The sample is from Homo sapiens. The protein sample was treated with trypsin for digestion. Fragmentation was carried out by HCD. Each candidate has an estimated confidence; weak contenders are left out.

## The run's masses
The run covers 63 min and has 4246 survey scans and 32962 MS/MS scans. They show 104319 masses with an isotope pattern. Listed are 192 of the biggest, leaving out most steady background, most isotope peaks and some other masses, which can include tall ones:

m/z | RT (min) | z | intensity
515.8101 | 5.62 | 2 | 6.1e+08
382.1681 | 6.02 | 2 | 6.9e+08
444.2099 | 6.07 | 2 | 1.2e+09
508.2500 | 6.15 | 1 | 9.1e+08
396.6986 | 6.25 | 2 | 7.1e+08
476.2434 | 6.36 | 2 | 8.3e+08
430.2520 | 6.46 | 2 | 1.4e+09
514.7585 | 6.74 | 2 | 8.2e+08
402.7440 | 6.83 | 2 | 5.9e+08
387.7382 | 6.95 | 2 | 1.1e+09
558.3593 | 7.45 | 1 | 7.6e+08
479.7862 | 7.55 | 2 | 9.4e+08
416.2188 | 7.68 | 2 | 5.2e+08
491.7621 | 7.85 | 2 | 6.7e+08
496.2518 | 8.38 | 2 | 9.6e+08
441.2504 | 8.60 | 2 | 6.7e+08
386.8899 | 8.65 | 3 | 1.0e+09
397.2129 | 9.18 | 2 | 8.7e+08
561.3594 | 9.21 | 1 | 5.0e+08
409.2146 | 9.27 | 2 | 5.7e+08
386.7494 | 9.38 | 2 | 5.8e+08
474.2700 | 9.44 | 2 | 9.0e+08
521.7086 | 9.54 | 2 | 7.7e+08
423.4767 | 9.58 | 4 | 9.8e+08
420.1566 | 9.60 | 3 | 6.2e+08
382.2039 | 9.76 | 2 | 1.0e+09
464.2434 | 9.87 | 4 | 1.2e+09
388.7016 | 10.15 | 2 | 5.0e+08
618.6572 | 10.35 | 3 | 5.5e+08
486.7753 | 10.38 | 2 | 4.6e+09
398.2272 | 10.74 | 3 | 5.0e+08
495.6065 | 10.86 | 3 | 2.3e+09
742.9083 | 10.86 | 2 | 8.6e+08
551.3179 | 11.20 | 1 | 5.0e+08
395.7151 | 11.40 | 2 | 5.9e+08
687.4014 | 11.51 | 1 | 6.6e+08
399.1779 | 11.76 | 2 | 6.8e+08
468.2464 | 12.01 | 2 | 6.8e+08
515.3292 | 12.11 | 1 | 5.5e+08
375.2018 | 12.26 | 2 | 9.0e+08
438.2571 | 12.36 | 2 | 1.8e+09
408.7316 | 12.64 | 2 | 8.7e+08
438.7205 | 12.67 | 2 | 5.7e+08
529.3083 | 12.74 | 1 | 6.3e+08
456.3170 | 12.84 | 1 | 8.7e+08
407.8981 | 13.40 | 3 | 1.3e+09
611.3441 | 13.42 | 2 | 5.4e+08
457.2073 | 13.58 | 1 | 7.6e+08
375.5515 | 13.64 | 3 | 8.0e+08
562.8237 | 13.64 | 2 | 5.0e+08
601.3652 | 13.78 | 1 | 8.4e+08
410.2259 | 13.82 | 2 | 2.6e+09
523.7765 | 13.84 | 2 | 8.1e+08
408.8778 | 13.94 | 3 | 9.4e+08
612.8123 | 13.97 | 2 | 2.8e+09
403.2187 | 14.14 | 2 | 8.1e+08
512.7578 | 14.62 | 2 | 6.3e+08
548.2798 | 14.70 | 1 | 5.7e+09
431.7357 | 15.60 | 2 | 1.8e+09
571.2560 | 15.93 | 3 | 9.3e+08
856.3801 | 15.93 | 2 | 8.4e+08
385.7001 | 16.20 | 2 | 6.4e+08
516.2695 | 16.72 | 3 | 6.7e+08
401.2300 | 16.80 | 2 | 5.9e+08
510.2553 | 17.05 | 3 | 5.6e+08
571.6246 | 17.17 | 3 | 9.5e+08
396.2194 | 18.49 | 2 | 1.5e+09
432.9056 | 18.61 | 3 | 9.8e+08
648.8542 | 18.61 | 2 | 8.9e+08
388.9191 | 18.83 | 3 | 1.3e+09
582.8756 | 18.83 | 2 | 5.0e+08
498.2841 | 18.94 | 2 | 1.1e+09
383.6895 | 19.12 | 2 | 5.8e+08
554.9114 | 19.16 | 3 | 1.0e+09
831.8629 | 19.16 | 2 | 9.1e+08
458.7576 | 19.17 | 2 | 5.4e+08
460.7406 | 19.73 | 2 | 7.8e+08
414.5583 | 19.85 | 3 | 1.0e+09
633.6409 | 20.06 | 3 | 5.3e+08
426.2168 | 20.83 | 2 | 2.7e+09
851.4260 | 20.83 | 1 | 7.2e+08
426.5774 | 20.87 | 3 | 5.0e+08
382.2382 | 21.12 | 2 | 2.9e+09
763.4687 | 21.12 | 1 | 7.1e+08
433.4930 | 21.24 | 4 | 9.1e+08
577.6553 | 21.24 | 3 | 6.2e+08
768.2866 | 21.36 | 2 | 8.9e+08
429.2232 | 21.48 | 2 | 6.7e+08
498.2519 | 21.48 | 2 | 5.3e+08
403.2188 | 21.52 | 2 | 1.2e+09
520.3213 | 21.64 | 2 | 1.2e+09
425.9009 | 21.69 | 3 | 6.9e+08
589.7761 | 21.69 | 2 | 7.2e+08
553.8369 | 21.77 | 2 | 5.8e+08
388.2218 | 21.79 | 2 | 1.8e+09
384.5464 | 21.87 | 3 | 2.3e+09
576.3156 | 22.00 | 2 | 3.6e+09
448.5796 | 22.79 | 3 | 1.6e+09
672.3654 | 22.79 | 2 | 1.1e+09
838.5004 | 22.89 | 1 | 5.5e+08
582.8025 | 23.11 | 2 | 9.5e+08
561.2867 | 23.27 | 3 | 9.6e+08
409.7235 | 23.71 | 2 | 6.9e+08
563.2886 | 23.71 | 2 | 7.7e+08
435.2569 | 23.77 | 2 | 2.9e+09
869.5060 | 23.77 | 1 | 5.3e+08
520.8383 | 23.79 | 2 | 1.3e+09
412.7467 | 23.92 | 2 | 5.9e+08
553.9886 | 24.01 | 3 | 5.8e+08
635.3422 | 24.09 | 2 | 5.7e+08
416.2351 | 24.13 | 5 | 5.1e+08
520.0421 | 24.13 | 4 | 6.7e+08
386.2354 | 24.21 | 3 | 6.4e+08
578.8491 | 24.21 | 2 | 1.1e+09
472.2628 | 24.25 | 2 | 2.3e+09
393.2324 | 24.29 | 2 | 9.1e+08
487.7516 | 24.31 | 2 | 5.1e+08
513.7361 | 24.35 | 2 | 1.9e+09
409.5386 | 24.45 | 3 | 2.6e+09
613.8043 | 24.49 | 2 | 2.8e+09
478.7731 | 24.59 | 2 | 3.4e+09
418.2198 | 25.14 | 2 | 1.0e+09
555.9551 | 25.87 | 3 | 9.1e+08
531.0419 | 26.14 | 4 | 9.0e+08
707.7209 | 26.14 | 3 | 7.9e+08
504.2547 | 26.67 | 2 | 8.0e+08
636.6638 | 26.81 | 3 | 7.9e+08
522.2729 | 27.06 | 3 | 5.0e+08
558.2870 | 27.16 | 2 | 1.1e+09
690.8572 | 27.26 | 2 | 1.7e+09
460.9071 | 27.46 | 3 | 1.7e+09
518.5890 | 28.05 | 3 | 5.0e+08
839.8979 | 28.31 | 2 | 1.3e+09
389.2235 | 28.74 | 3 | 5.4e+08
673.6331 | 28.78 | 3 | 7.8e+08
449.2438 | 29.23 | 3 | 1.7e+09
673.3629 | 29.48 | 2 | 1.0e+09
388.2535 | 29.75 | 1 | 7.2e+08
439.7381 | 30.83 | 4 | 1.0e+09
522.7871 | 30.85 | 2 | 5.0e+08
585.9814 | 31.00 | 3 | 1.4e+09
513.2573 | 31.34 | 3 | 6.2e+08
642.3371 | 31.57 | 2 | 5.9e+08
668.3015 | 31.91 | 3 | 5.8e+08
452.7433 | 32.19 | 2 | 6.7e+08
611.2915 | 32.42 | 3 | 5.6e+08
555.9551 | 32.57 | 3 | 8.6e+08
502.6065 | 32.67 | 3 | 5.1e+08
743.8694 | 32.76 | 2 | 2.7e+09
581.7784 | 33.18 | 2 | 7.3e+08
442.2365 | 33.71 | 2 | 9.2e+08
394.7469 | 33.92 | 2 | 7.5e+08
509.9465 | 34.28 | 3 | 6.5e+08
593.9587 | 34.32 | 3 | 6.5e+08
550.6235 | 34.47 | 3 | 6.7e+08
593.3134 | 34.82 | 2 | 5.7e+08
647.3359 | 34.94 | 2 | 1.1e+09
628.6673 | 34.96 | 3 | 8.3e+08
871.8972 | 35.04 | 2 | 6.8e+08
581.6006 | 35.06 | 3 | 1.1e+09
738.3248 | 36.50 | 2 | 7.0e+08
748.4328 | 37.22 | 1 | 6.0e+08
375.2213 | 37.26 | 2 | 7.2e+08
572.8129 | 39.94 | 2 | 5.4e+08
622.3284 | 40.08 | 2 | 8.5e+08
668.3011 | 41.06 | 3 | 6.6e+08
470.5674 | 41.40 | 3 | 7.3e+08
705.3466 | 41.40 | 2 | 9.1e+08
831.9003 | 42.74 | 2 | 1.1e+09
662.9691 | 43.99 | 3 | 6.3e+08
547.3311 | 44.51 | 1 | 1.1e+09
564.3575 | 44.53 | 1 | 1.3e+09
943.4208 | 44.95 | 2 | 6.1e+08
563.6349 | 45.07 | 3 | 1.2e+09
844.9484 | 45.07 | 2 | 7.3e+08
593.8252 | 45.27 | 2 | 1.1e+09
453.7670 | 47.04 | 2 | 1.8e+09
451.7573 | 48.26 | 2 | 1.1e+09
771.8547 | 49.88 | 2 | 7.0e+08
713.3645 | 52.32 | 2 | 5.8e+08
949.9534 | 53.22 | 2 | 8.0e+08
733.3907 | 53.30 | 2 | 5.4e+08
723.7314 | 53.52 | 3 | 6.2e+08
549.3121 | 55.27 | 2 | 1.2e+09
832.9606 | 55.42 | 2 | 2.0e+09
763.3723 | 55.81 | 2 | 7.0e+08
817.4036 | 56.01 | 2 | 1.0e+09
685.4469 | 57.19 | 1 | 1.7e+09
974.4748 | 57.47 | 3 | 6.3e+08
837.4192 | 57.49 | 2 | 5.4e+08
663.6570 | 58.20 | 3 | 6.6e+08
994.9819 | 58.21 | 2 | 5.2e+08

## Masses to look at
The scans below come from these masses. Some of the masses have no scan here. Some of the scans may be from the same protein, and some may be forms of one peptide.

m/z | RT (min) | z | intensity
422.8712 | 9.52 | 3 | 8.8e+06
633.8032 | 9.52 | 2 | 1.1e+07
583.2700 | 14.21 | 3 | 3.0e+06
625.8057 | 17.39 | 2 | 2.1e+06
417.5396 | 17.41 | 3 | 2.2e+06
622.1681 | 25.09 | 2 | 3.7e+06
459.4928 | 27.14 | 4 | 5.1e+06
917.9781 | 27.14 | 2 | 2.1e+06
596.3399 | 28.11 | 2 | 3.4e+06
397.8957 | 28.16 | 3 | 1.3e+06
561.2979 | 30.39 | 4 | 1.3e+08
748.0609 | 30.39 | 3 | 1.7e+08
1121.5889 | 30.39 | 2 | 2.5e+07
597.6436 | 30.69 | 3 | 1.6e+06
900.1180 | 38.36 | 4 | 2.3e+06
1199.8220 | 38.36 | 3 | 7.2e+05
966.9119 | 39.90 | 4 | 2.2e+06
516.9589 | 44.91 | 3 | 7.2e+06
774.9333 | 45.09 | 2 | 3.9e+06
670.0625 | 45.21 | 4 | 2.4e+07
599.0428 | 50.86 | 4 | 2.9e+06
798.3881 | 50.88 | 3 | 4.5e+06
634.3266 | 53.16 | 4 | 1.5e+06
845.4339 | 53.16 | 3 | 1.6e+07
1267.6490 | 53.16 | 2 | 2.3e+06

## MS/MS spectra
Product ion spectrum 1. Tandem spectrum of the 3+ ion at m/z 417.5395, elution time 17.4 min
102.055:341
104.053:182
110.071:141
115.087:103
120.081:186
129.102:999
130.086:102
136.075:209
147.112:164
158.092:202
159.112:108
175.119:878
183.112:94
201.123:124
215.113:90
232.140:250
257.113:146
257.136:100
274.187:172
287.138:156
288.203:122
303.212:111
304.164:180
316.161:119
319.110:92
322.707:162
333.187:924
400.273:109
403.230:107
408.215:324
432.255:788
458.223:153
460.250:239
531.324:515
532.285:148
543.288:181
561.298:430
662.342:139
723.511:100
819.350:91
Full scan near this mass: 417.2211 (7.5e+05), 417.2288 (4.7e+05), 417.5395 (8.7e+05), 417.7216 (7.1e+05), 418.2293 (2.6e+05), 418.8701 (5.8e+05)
Interpretation: VKDDMTEVTGR
Estimated confidence: 98%
Interpreted peaks: 102.06 E immonium; 104.05 M immonium; 158.09 y(1)-NH3; 175.12 y(1); 183.11 int(VT-H2O); 201.12 int(VT); 215.11 y(2)-NH3; 232.14 y(2); 316.16 y(3)-NH3; 333.19 y(3); 432.26 y(4); 458.22 b(4); 543.29 y(5)-H2O; 561.30 y(5); 662.34 y(6); 819.35 b(7)

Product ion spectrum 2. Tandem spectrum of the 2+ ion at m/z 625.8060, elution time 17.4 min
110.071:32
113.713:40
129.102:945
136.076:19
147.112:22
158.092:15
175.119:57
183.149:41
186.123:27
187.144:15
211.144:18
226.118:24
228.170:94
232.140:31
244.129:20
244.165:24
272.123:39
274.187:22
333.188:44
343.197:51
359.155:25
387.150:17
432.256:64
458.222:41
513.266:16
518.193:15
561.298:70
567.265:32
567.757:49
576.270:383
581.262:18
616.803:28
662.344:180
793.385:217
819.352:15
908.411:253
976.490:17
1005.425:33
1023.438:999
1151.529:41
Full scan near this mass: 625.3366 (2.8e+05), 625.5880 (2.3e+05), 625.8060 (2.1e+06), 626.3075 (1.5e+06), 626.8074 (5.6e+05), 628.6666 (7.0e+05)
The same neutral mass as scan 1, at another charge and at about the same time. Recurring here: scan 1's b(4), b(7), y(1), y(2), y(3), y(4), y(5) and y(6).
Interpretation: VKDDMTEVTGR
Estimated confidence: 99%
Interpreted peaks: 158.09 y(1)-NH3; 175.12 y(1); 211.14 b(2)-NH3; 228.17 b(2); 232.14 y(2); 244.13 int(KD); 333.19 y(3); 343.20 b(3); 359.16 int(KDD); 432.26 y(4); 458.22 b(4); 561.30 y(5); 567.27 y(10)-H2O++; 567.76 y(10)-NH3++; 576.27 y(10)++; 616.80 precursor-H2O++; 662.34 y(6); 793.39 y(7); 819.35 b(7); 908.41 y(8); 1005.43 y(9)-H2O; 1023.44 y(9); 1151.53 y(10)

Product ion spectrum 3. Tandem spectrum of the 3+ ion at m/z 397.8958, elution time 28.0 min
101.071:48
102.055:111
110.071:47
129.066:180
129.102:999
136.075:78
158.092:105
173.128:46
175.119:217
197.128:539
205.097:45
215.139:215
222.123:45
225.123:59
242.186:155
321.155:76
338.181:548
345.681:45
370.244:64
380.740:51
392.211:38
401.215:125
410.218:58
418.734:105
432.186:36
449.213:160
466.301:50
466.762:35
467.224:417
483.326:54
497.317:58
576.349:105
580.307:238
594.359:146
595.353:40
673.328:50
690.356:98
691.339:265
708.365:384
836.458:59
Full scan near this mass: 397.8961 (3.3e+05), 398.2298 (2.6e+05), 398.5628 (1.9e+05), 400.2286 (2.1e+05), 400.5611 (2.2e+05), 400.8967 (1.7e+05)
Interpretation: EILKQIEYR
Estimated confidence: 99%
Interpreted peaks: 101.07 Q immonium; 102.06 a(1); 136.08 Y immonium; 158.09 y(1)-NH3; 175.12 y(1); 215.14 a(2); 225.12 b(2)-H2O; 242.19 int(LK); 321.16 y(2)-NH3; 338.18 y(2); 345.68 y(5)-H2O++; 370.24 int(LKQ); 410.22 y(6)-NH3++; 418.73 y(6)++; 449.21 y(3)-H2O; 466.30 b(4)-H2O; 466.76 y(7)-NH3++; 467.22 y(3); 483.33 int(ILKQ); 580.31 y(4); 594.36 b(5)-H2O; 690.36 y(5)-H2O; 691.34 y(5)-NH3; 708.37 y(5); 836.46 y(6)

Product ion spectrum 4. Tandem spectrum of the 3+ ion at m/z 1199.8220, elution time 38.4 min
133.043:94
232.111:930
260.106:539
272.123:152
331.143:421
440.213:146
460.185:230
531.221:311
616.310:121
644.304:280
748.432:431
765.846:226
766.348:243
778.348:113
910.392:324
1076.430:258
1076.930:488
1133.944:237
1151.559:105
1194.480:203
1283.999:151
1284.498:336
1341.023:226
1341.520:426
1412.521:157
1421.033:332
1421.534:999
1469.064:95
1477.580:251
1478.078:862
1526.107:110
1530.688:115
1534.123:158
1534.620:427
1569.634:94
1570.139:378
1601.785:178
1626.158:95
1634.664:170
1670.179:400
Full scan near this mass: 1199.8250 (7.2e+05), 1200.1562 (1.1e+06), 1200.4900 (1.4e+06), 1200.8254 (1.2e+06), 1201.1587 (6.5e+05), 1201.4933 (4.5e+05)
Interpretation: C(cam)VAEALLC(cam)NGQDDC(cam)GDSSDERGC(cam)HINEC(cam)LSR
Estimated confidence: 90%
Interpreted peaks: 133.04 a(1); 232.11 a(2); 260.11 b(2); 272.12 int(AEA); 331.14 b(3); 460.19 b(4); 531.22 b(5); 616.31 a(6); 644.30 b(6); 765.85 y(12)++; 766.35 y(12)++ isotope; 778.35 y(6); 910.39 y(15)++; 1076.43 y(18)++; 1076.93 y(18)++ isotope; 1133.94 y(19)++; 1284.00 y(22)++; 1284.50 y(22)++ isotope; 1341.02 y(23)++; 1341.52 y(23)++ isotope; 1412.52 y(24)-NH3++; 1421.03 y(24)++; 1421.53 y(24)++ isotope; 1469.06 y(25)-NH3++; 1477.58 y(25)++; 1530.69 y(12); 1534.12 y(26)++; 1534.62 y(26)++ isotope; 1569.63 y(27)++

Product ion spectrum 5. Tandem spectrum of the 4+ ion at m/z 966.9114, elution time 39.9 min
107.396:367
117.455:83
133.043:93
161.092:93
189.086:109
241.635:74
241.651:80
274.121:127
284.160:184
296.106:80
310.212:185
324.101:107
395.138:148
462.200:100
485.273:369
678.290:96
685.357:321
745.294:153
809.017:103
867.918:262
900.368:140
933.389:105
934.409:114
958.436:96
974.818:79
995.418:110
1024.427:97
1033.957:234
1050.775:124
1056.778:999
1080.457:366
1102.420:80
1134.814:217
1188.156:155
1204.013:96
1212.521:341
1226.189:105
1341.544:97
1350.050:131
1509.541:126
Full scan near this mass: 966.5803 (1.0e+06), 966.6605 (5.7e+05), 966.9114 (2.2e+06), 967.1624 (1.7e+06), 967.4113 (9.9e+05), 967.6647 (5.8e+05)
Interpretation: TSLC(cam)YAPSWVC(cam)DGANDC(cam)GDYSDERDC(cam)PGVKRPR picked at isotope +1
Estimated confidence: 90%
Interpreted peaks: 133.04 C(cam) immonium; 161.09 a(2); 189.09 b(2); 274.12 int(LC(cam)); 284.16 b(3)-H2O; 296.11 int(C(cam)Y-CO); 324.10 int(C(cam)Y); 395.14 int(C(cam)YA); 462.20 b(4); 485.27 y(8)++; 678.29 b(6)-H2O; 685.36 y(11)++; 745.29 int(PSWVC(cam)D); 867.92 y(14)++; 900.37 y(23)+++; 933.39 y(24)+++; 995.42 y(25)+++; 1024.43 y(26)+++; 1033.96 y(17)++; 1056.78 y(27)+++; 1080.46 y(28)+++; 1134.81 y(29)+++; 1188.16 y(30)+++; 1204.01 y(21)-NH3++; 1212.52 y(21)++; 1341.54 y(23)-NH3++; 1350.05 y(23)++

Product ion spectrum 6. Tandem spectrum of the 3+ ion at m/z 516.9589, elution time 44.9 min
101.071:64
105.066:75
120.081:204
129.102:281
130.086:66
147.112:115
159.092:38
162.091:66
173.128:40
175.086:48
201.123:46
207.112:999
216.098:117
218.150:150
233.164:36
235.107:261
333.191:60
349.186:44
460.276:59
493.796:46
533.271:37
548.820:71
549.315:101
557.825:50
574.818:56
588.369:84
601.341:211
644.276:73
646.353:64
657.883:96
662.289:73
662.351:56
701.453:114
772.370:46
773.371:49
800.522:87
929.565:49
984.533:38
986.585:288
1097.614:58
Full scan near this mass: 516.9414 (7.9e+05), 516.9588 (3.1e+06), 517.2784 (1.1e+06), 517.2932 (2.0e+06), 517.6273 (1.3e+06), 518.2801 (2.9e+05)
Interpretation: SFLSQGQ(deam)VLKLEAK
Estimated confidence: 99%
Interpreted peaks: 101.07 Q immonium; 120.08 F immonium; 129.10 y(1)-H2O; 130.09 y(1)-NH3; 147.11 y(1); 201.12 y(2)-NH3; 207.11 a(2); 216.10 int(SQ); 218.15 y(2); 235.11 b(2); 460.28 y(4); 493.80 y(9)++; 548.82 y(10)-H2O++; 549.32 y(10)-NH3++; 557.83 y(10)++; 588.37 y(5); 601.34 y(11)++; 657.88 y(12)++; 701.45 y(6); 800.52 y(7); 929.57 y(8); 986.59 y(9); 1097.61 y(10)-NH3

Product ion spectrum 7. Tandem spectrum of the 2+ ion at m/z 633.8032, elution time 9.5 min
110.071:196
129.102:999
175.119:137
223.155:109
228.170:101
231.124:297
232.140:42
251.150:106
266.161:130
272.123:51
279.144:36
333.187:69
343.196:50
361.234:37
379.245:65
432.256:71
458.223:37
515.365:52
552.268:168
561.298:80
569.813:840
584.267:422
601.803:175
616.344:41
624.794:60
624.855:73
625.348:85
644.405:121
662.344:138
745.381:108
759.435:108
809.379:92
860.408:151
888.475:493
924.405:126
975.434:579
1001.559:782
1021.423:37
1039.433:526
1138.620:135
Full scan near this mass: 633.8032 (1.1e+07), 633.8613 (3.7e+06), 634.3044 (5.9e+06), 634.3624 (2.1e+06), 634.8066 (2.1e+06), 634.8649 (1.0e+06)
Relative to scan 2, this peptide measures about 15.99 Da heavier. The peaks in common include that scan's b(3), b(4), y(1), y(2), y(3), y(4), y(5) and y(6). Moved by the same mass, divided by the ion's charge: that scan's y(7) to 809.38, y(8) to 924.41, y(9) to 1039.43, y(10)++ to 584.27.
Interpretation: VKDDM(ox)TEVTGR
Estimated confidence: 99%
Interpreted peaks: 175.12 y(1); 228.17 b(2); 232.14 y(2); 333.19 y(3); 343.20 b(3); 432.26 y(4); 458.22 b(4); 552.27 y(10)-CH4SO++; 561.30 y(5); 584.27 y(10)++; 601.80 precursor-CH4SO++; 624.79 precursor-H2O++; 662.34 y(6); 745.38 y(7)-CH4SO; 809.38 y(7); 860.41 y(8)-CH4SO; 924.41 y(8); 975.43 y(9)-CH4SO; 1021.42 y(9)-H2O; 1039.43 y(9)

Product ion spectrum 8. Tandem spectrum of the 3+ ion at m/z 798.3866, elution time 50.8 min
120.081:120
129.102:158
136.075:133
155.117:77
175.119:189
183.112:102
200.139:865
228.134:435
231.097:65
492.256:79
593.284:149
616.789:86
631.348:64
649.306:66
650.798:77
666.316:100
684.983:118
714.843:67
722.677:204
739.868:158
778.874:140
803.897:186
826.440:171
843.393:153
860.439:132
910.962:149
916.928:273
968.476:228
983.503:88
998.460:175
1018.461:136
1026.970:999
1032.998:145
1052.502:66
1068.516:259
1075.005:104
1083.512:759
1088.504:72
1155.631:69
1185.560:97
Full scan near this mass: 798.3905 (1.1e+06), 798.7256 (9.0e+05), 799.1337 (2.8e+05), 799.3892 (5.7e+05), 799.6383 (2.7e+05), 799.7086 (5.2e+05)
Interpretation: NIIGYFEQKDSDNYRVFER
Estimated confidence: 99%
Interpreted peaks: 120.08 F immonium; 136.08 Y immonium; 175.12 y(1); 200.14 a(2); 228.13 b(2); 492.26 y(7)++; 593.28 y(9)++; 650.80 y(10)++; 684.98 y(16)+++; 714.84 y(11)++; 722.68 y(17)+++; 778.87 y(12)++; 843.39 y(13)++; 916.93 y(14)++; 983.50 y(7); 998.46 y(15)++; 1018.46 y(16)-NH3++; 1026.97 y(16)++; 1075.01 y(17)-NH3++; 1083.51 y(17)++; 1185.56 y(9)

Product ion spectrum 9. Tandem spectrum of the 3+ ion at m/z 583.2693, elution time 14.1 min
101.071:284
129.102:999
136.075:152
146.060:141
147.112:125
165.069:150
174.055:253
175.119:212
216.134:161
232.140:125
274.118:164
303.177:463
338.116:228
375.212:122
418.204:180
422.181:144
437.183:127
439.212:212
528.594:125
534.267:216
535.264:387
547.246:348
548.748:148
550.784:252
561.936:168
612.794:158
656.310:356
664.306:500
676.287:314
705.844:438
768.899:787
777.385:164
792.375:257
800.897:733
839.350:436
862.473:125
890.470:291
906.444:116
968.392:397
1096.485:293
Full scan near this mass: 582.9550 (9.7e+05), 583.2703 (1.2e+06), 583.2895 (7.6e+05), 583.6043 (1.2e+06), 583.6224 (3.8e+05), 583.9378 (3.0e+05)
Interpretation: M(ox)W(kyn)VSKKEYEEDGAR
Estimated confidence: 90%
Interpreted peaks: 136.08 Y immonium; 175.12 y(1); 216.13 int(SK); 274.12 b(2)-CH4SO; 303.18 y(3); 338.12 b(2); 418.20 y(4); 437.18 b(3); 547.25 y(5); 548.75 y(9)++; 561.94 precursor-CH4SO+++; 612.79 y(10)++; 656.31 y(11)++; 676.29 y(6); 705.84 y(12)++; 792.38 y(13)-NH3++; 839.35 y(7); 968.39 y(8); 1096.49 y(9)

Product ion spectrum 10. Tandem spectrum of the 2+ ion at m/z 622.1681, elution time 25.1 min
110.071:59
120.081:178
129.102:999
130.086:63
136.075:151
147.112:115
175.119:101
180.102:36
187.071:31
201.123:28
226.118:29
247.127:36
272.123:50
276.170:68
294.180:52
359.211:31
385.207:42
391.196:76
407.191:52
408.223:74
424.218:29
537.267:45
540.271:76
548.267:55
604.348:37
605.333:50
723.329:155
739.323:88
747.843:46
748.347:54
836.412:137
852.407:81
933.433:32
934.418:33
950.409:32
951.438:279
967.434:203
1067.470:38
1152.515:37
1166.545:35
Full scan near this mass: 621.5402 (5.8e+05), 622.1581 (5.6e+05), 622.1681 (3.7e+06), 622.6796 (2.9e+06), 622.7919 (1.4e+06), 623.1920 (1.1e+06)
Interpretation: unidentified

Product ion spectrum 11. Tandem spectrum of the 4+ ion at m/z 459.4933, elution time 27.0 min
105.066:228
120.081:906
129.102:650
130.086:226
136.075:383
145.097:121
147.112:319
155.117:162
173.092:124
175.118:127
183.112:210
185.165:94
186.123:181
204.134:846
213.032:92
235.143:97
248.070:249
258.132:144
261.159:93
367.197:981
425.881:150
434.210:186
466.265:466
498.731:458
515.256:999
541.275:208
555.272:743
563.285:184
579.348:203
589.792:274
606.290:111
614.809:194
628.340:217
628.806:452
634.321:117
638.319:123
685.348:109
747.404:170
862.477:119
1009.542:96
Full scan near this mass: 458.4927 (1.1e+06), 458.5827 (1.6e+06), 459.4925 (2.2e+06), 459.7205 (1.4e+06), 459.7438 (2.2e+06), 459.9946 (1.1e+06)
Interpretation: SC(cam)KKPEHELFLVYGK
Estimated confidence: 99%
Interpreted peaks: 120.08 F immonium; 129.10 y(1)-H2O; 130.09 y(1)-NH3; 136.08 Y immonium; 147.11 y(1); 186.12 y(2)-H2O; 204.13 y(2); 248.07 b(2); 261.16 int(LF); 367.20 y(3); 434.21 b(7)++; 466.27 y(4); 498.73 b(8)++; 555.27 b(9)++; 579.35 y(5); 606.29 int(PEHEL); 628.81 b(10)++; 685.35 b(11)++

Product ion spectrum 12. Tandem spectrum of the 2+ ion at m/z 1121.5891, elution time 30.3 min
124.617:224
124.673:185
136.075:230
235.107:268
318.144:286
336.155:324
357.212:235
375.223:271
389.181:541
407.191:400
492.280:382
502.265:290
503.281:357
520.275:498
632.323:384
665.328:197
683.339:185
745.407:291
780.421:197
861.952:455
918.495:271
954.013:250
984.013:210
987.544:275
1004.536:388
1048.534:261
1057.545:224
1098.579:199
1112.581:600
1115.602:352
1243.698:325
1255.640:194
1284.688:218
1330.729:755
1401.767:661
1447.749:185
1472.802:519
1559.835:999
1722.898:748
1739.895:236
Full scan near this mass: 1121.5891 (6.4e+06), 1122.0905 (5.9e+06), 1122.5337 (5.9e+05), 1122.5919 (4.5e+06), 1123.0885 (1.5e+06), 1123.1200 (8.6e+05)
Interpretation: YATALYSAASKQNKLEQVEK
Estimated confidence: 99%
Interpreted peaks: 136.08 Y immonium; 235.11 b(2); 318.14 b(3)-H2O; 336.16 b(3); 357.21 y(3)-H2O; 375.22 y(3); 389.18 b(4)-H2O; 407.19 b(4); 492.28 a(5); 502.27 b(5)-H2O; 503.28 y(4); 520.28 b(5); 632.32 y(5); 665.33 b(6)-H2O; 683.34 b(6); 745.41 y(6); 780.42 y(14)++; 861.95 y(15)++; 918.50 y(16)++; 954.01 y(17)++; 984.01 b(18)++; 987.54 y(8); 1004.54 y(18)++; 1048.53 b(19)++; 1098.58 y(9)-NH3; 1112.58 precursor-H2O++; 1115.60 y(9); 1243.70 y(10); 1255.64 b(12); 1330.73 y(11); 1401.77 y(12); 1472.80 y(13); 1559.84 y(14); 1722.90 y(15); 1739.90 b(16)

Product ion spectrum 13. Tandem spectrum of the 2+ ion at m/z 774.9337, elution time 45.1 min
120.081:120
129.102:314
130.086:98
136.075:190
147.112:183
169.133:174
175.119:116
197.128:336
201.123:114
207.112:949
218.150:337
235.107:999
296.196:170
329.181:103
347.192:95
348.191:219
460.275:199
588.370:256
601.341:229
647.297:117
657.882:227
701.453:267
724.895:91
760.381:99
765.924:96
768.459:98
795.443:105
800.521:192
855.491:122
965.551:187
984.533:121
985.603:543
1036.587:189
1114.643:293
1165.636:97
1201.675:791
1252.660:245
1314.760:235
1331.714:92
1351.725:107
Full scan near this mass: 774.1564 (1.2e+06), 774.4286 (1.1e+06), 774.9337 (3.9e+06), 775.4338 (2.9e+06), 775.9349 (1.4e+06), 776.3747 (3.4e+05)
Same neutral mass as scan 6, at another charge and at about the same time. A modification may sit on another residue here, which would move the fragments between the two sites. The peaks in common include scan 6's y(1), y(2), y(4), y(5), y(6), y(7), y(11)++ and y(12)++.
Interpretation: SFLSQ(deam)GQVLKLEAK
Estimated confidence: 99%
Interpreted peaks: 120.08 F immonium; 129.10 y(1)-H2O; 130.09 y(1)-NH3; 147.11 y(1); 201.12 y(2)-NH3; 207.11 a(2); 218.15 y(2); 235.11 b(2); 329.18 y(3)-H2O; 347.19 y(3); 348.19 b(3); 460.28 y(4); 588.37 y(5); 601.34 y(11)++; 657.88 y(12)++; 701.45 y(6); 765.92 precursor-H2O++; 800.52 y(7); 985.60 y(9); 1114.64 y(10); 1201.68 y(11); 1314.76 y(12); 1331.71 b(12)

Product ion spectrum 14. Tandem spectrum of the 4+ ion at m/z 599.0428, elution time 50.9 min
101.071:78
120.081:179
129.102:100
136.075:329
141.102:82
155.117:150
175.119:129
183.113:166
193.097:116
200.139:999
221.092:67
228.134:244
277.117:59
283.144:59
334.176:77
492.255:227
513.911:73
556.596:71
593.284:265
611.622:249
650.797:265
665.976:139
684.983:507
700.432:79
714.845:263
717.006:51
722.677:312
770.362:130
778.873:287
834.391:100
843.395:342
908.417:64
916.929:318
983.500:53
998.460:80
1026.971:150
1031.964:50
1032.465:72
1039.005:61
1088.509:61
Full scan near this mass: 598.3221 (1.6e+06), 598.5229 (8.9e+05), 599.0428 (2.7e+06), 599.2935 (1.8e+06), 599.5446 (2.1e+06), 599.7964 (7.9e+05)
Same neutral mass as scan 8, at another charge and at about the same time. The peaks in common include that scan's y(11)++, y(12)++, y(13)++, y(14)++, y(15)++, y(16)++, y(16)+++ and y(17)+++.
Interpretation: NIIGYFEQKDSDNYRVFER
Estimated confidence: 99%
Interpreted peaks: 101.07 Q immonium; 120.08 F immonium; 136.08 Y immonium; 175.12 y(1); 193.10 int(GY-CO); 200.14 a(2); 221.09 int(GY); 228.13 b(2); 277.12 int(FE); 334.18 int(IGY); 492.26 y(7)++; 593.28 y(9)++; 611.62 y(14)+++; 650.80 y(10)++; 665.98 y(15)+++; 684.98 y(16)+++; 714.85 y(11)++; 722.68 y(17)+++; 770.36 y(12)-NH3++; 778.87 y(12)++; 834.39 y(13)-H2O++; 843.40 y(13)++; 908.42 y(14)-NH3++; 916.93 y(14)++; 983.50 y(7); 998.46 y(15)++; 1026.97 y(16)++

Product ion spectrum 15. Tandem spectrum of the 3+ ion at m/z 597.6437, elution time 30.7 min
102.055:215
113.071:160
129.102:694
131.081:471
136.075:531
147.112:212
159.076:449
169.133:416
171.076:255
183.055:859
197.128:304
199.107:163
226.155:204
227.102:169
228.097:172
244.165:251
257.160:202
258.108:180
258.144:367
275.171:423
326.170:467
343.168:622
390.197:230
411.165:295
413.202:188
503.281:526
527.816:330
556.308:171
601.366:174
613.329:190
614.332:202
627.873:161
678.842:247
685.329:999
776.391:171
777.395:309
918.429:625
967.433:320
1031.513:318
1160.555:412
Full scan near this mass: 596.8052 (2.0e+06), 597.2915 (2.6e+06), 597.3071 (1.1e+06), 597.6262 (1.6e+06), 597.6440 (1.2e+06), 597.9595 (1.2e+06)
Interpretation: EDYESLPKEVASAKPK
Estimated confidence: 90%
Interpreted peaks: 102.06 a(1); 129.10 y(1)-H2O; 136.08 Y immonium; 147.11 y(1); 226.16 y(2)-H2O; 244.17 y(2); 527.82 y(10)++; 601.37 y(6); 627.87 y(12)++

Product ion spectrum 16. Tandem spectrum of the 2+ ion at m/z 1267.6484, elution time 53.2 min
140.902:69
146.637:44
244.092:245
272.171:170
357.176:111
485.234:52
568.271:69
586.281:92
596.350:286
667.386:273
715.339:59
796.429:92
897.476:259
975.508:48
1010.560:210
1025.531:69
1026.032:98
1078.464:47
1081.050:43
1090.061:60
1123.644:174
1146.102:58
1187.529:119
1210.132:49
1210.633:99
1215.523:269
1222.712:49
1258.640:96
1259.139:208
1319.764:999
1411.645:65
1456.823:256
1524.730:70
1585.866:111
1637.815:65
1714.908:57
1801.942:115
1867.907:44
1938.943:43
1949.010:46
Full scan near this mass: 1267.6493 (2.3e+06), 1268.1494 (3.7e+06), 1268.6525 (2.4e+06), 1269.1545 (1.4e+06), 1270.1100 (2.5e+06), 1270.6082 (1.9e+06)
Interpretation: DQLQTFSEEHPVLLTEAPLNPR
Estimated confidence: 99%
Interpreted peaks: 244.09 b(2); 272.17 y(2); 357.18 b(3); 485.23 b(4); 568.27 b(5)-H2O; 586.28 b(5); 596.35 y(5); 667.39 y(6); 715.34 b(6)-H2O; 796.43 y(7); 897.48 y(8); 1010.56 y(9); 1025.53 y(18)++; 1026.03 y(18)++ isotope; 1078.46 b(9); 1081.05 y(19)-NH3++; 1123.64 y(10); 1146.10 y(20)++; 1187.53 a(10); 1210.13 y(21)++; 1210.63 y(21)++ isotope; 1215.52 b(10); 1222.71 y(11); 1258.64 precursor-H2O++; 1259.14 precursor-NH3++; 1319.76 y(12); 1411.65 b(12); 1456.82 y(13); 1524.73 b(13); 1585.87 y(14); 1637.82 b(14); 1714.91 y(15); 1801.94 y(16); 1867.91 b(16); 1938.94 b(17); 1949.01 y(17)

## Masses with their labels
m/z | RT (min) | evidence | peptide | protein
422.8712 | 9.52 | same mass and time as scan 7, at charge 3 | VKDDM(ox)TEVTGR | AGO1
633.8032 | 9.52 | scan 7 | VKDDM(ox)TEVTGR | AGO1
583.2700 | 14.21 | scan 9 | M(ox)W(kyn)VSKKEYEEDGAR | ACTR1A
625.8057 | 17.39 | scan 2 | VKDDMTEVTGR | AGO1
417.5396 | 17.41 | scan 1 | VKDDMTEVTGR | AGO1
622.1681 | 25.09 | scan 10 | not assigned | -
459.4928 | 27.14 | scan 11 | SC(cam)KKPEHELFLVYGK | LRP1
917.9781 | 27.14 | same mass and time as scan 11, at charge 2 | SC(cam)KKPEHELFLVYGK | LRP1
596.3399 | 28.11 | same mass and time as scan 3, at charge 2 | EILKQIEYR | SAMHD1
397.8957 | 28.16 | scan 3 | EILKQIEYR | SAMHD1
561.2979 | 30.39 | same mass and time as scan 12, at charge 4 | YATALYSAASKQNKLEQVEK | ATP5PO
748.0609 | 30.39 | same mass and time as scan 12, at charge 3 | YATALYSAASKQNKLEQVEK | ATP5PO
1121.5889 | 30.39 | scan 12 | YATALYSAASKQNKLEQVEK | ATP5PO
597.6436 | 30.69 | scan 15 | EDYESLPKEVASAKPK | SAMHD1
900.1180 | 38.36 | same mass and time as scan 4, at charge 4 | C(cam)VAEALLC(cam)NGQDDC(cam)GDSSDERGC(cam)HINEC(cam)LSR | LRP1
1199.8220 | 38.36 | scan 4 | C(cam)VAEALLC(cam)NGQDDC(cam)GDSSDERGC(cam)HINEC(cam)LSR | LRP1
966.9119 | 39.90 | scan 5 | TSLC(cam)YAPSWVC(cam)DGANDC(cam)GDYSDERDC(cam)PGVKRPR picked at isotope +1 | LRP1
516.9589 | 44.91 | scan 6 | SFLSQGQ(deam)VLKLEAK | ATP5PO
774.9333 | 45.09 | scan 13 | SFLSQ(deam)GQVLKLEAK | ATP5PO
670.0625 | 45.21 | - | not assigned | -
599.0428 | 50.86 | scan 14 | NIIGYFEQKDSDNYRVFER | ERP44
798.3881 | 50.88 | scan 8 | NIIGYFEQKDSDNYRVFER | ERP44
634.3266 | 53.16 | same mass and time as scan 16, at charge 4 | DQLQTFSEEHPVLLTEAPLNPR | ACTR1A
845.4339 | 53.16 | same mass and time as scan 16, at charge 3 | DQLQTFSEEHPVLLTEAPLNPR | ACTR1A
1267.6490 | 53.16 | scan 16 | DQLQTFSEEHPVLLTEAPLNPR | ACTR1A

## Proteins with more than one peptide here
- Scans 3 and 15: 2 peptides of Deoxynucleoside triphosphate triphosphohydrolase SAMHD1 (SAMHD1, Q9Y3Z3). These scans cover residues 443-451 and 471-486 of its 626 residues.
- Scans 4, 5 and 11: 3 peptides of Prolow-density lipoprotein receptor-related protein 1 (LRP1, Q07954). These scans cover residues 518-532, 2663-2695 and 2917-2947 of its 4544 residues.
- Scans 6, 12 and 13: 2 peptides of ATP synthase peripheral stalk subunit OSCP, mitochondrial (ATP5PO, P48047). These scans cover residues 41-60 and 163-176 of its 213 residues.
- Scans 9 and 16: 2 peptides of Alpha-centractin (ACTR1A, P61163). These scans cover residues 97-118 and 356-369 of its 376 residues.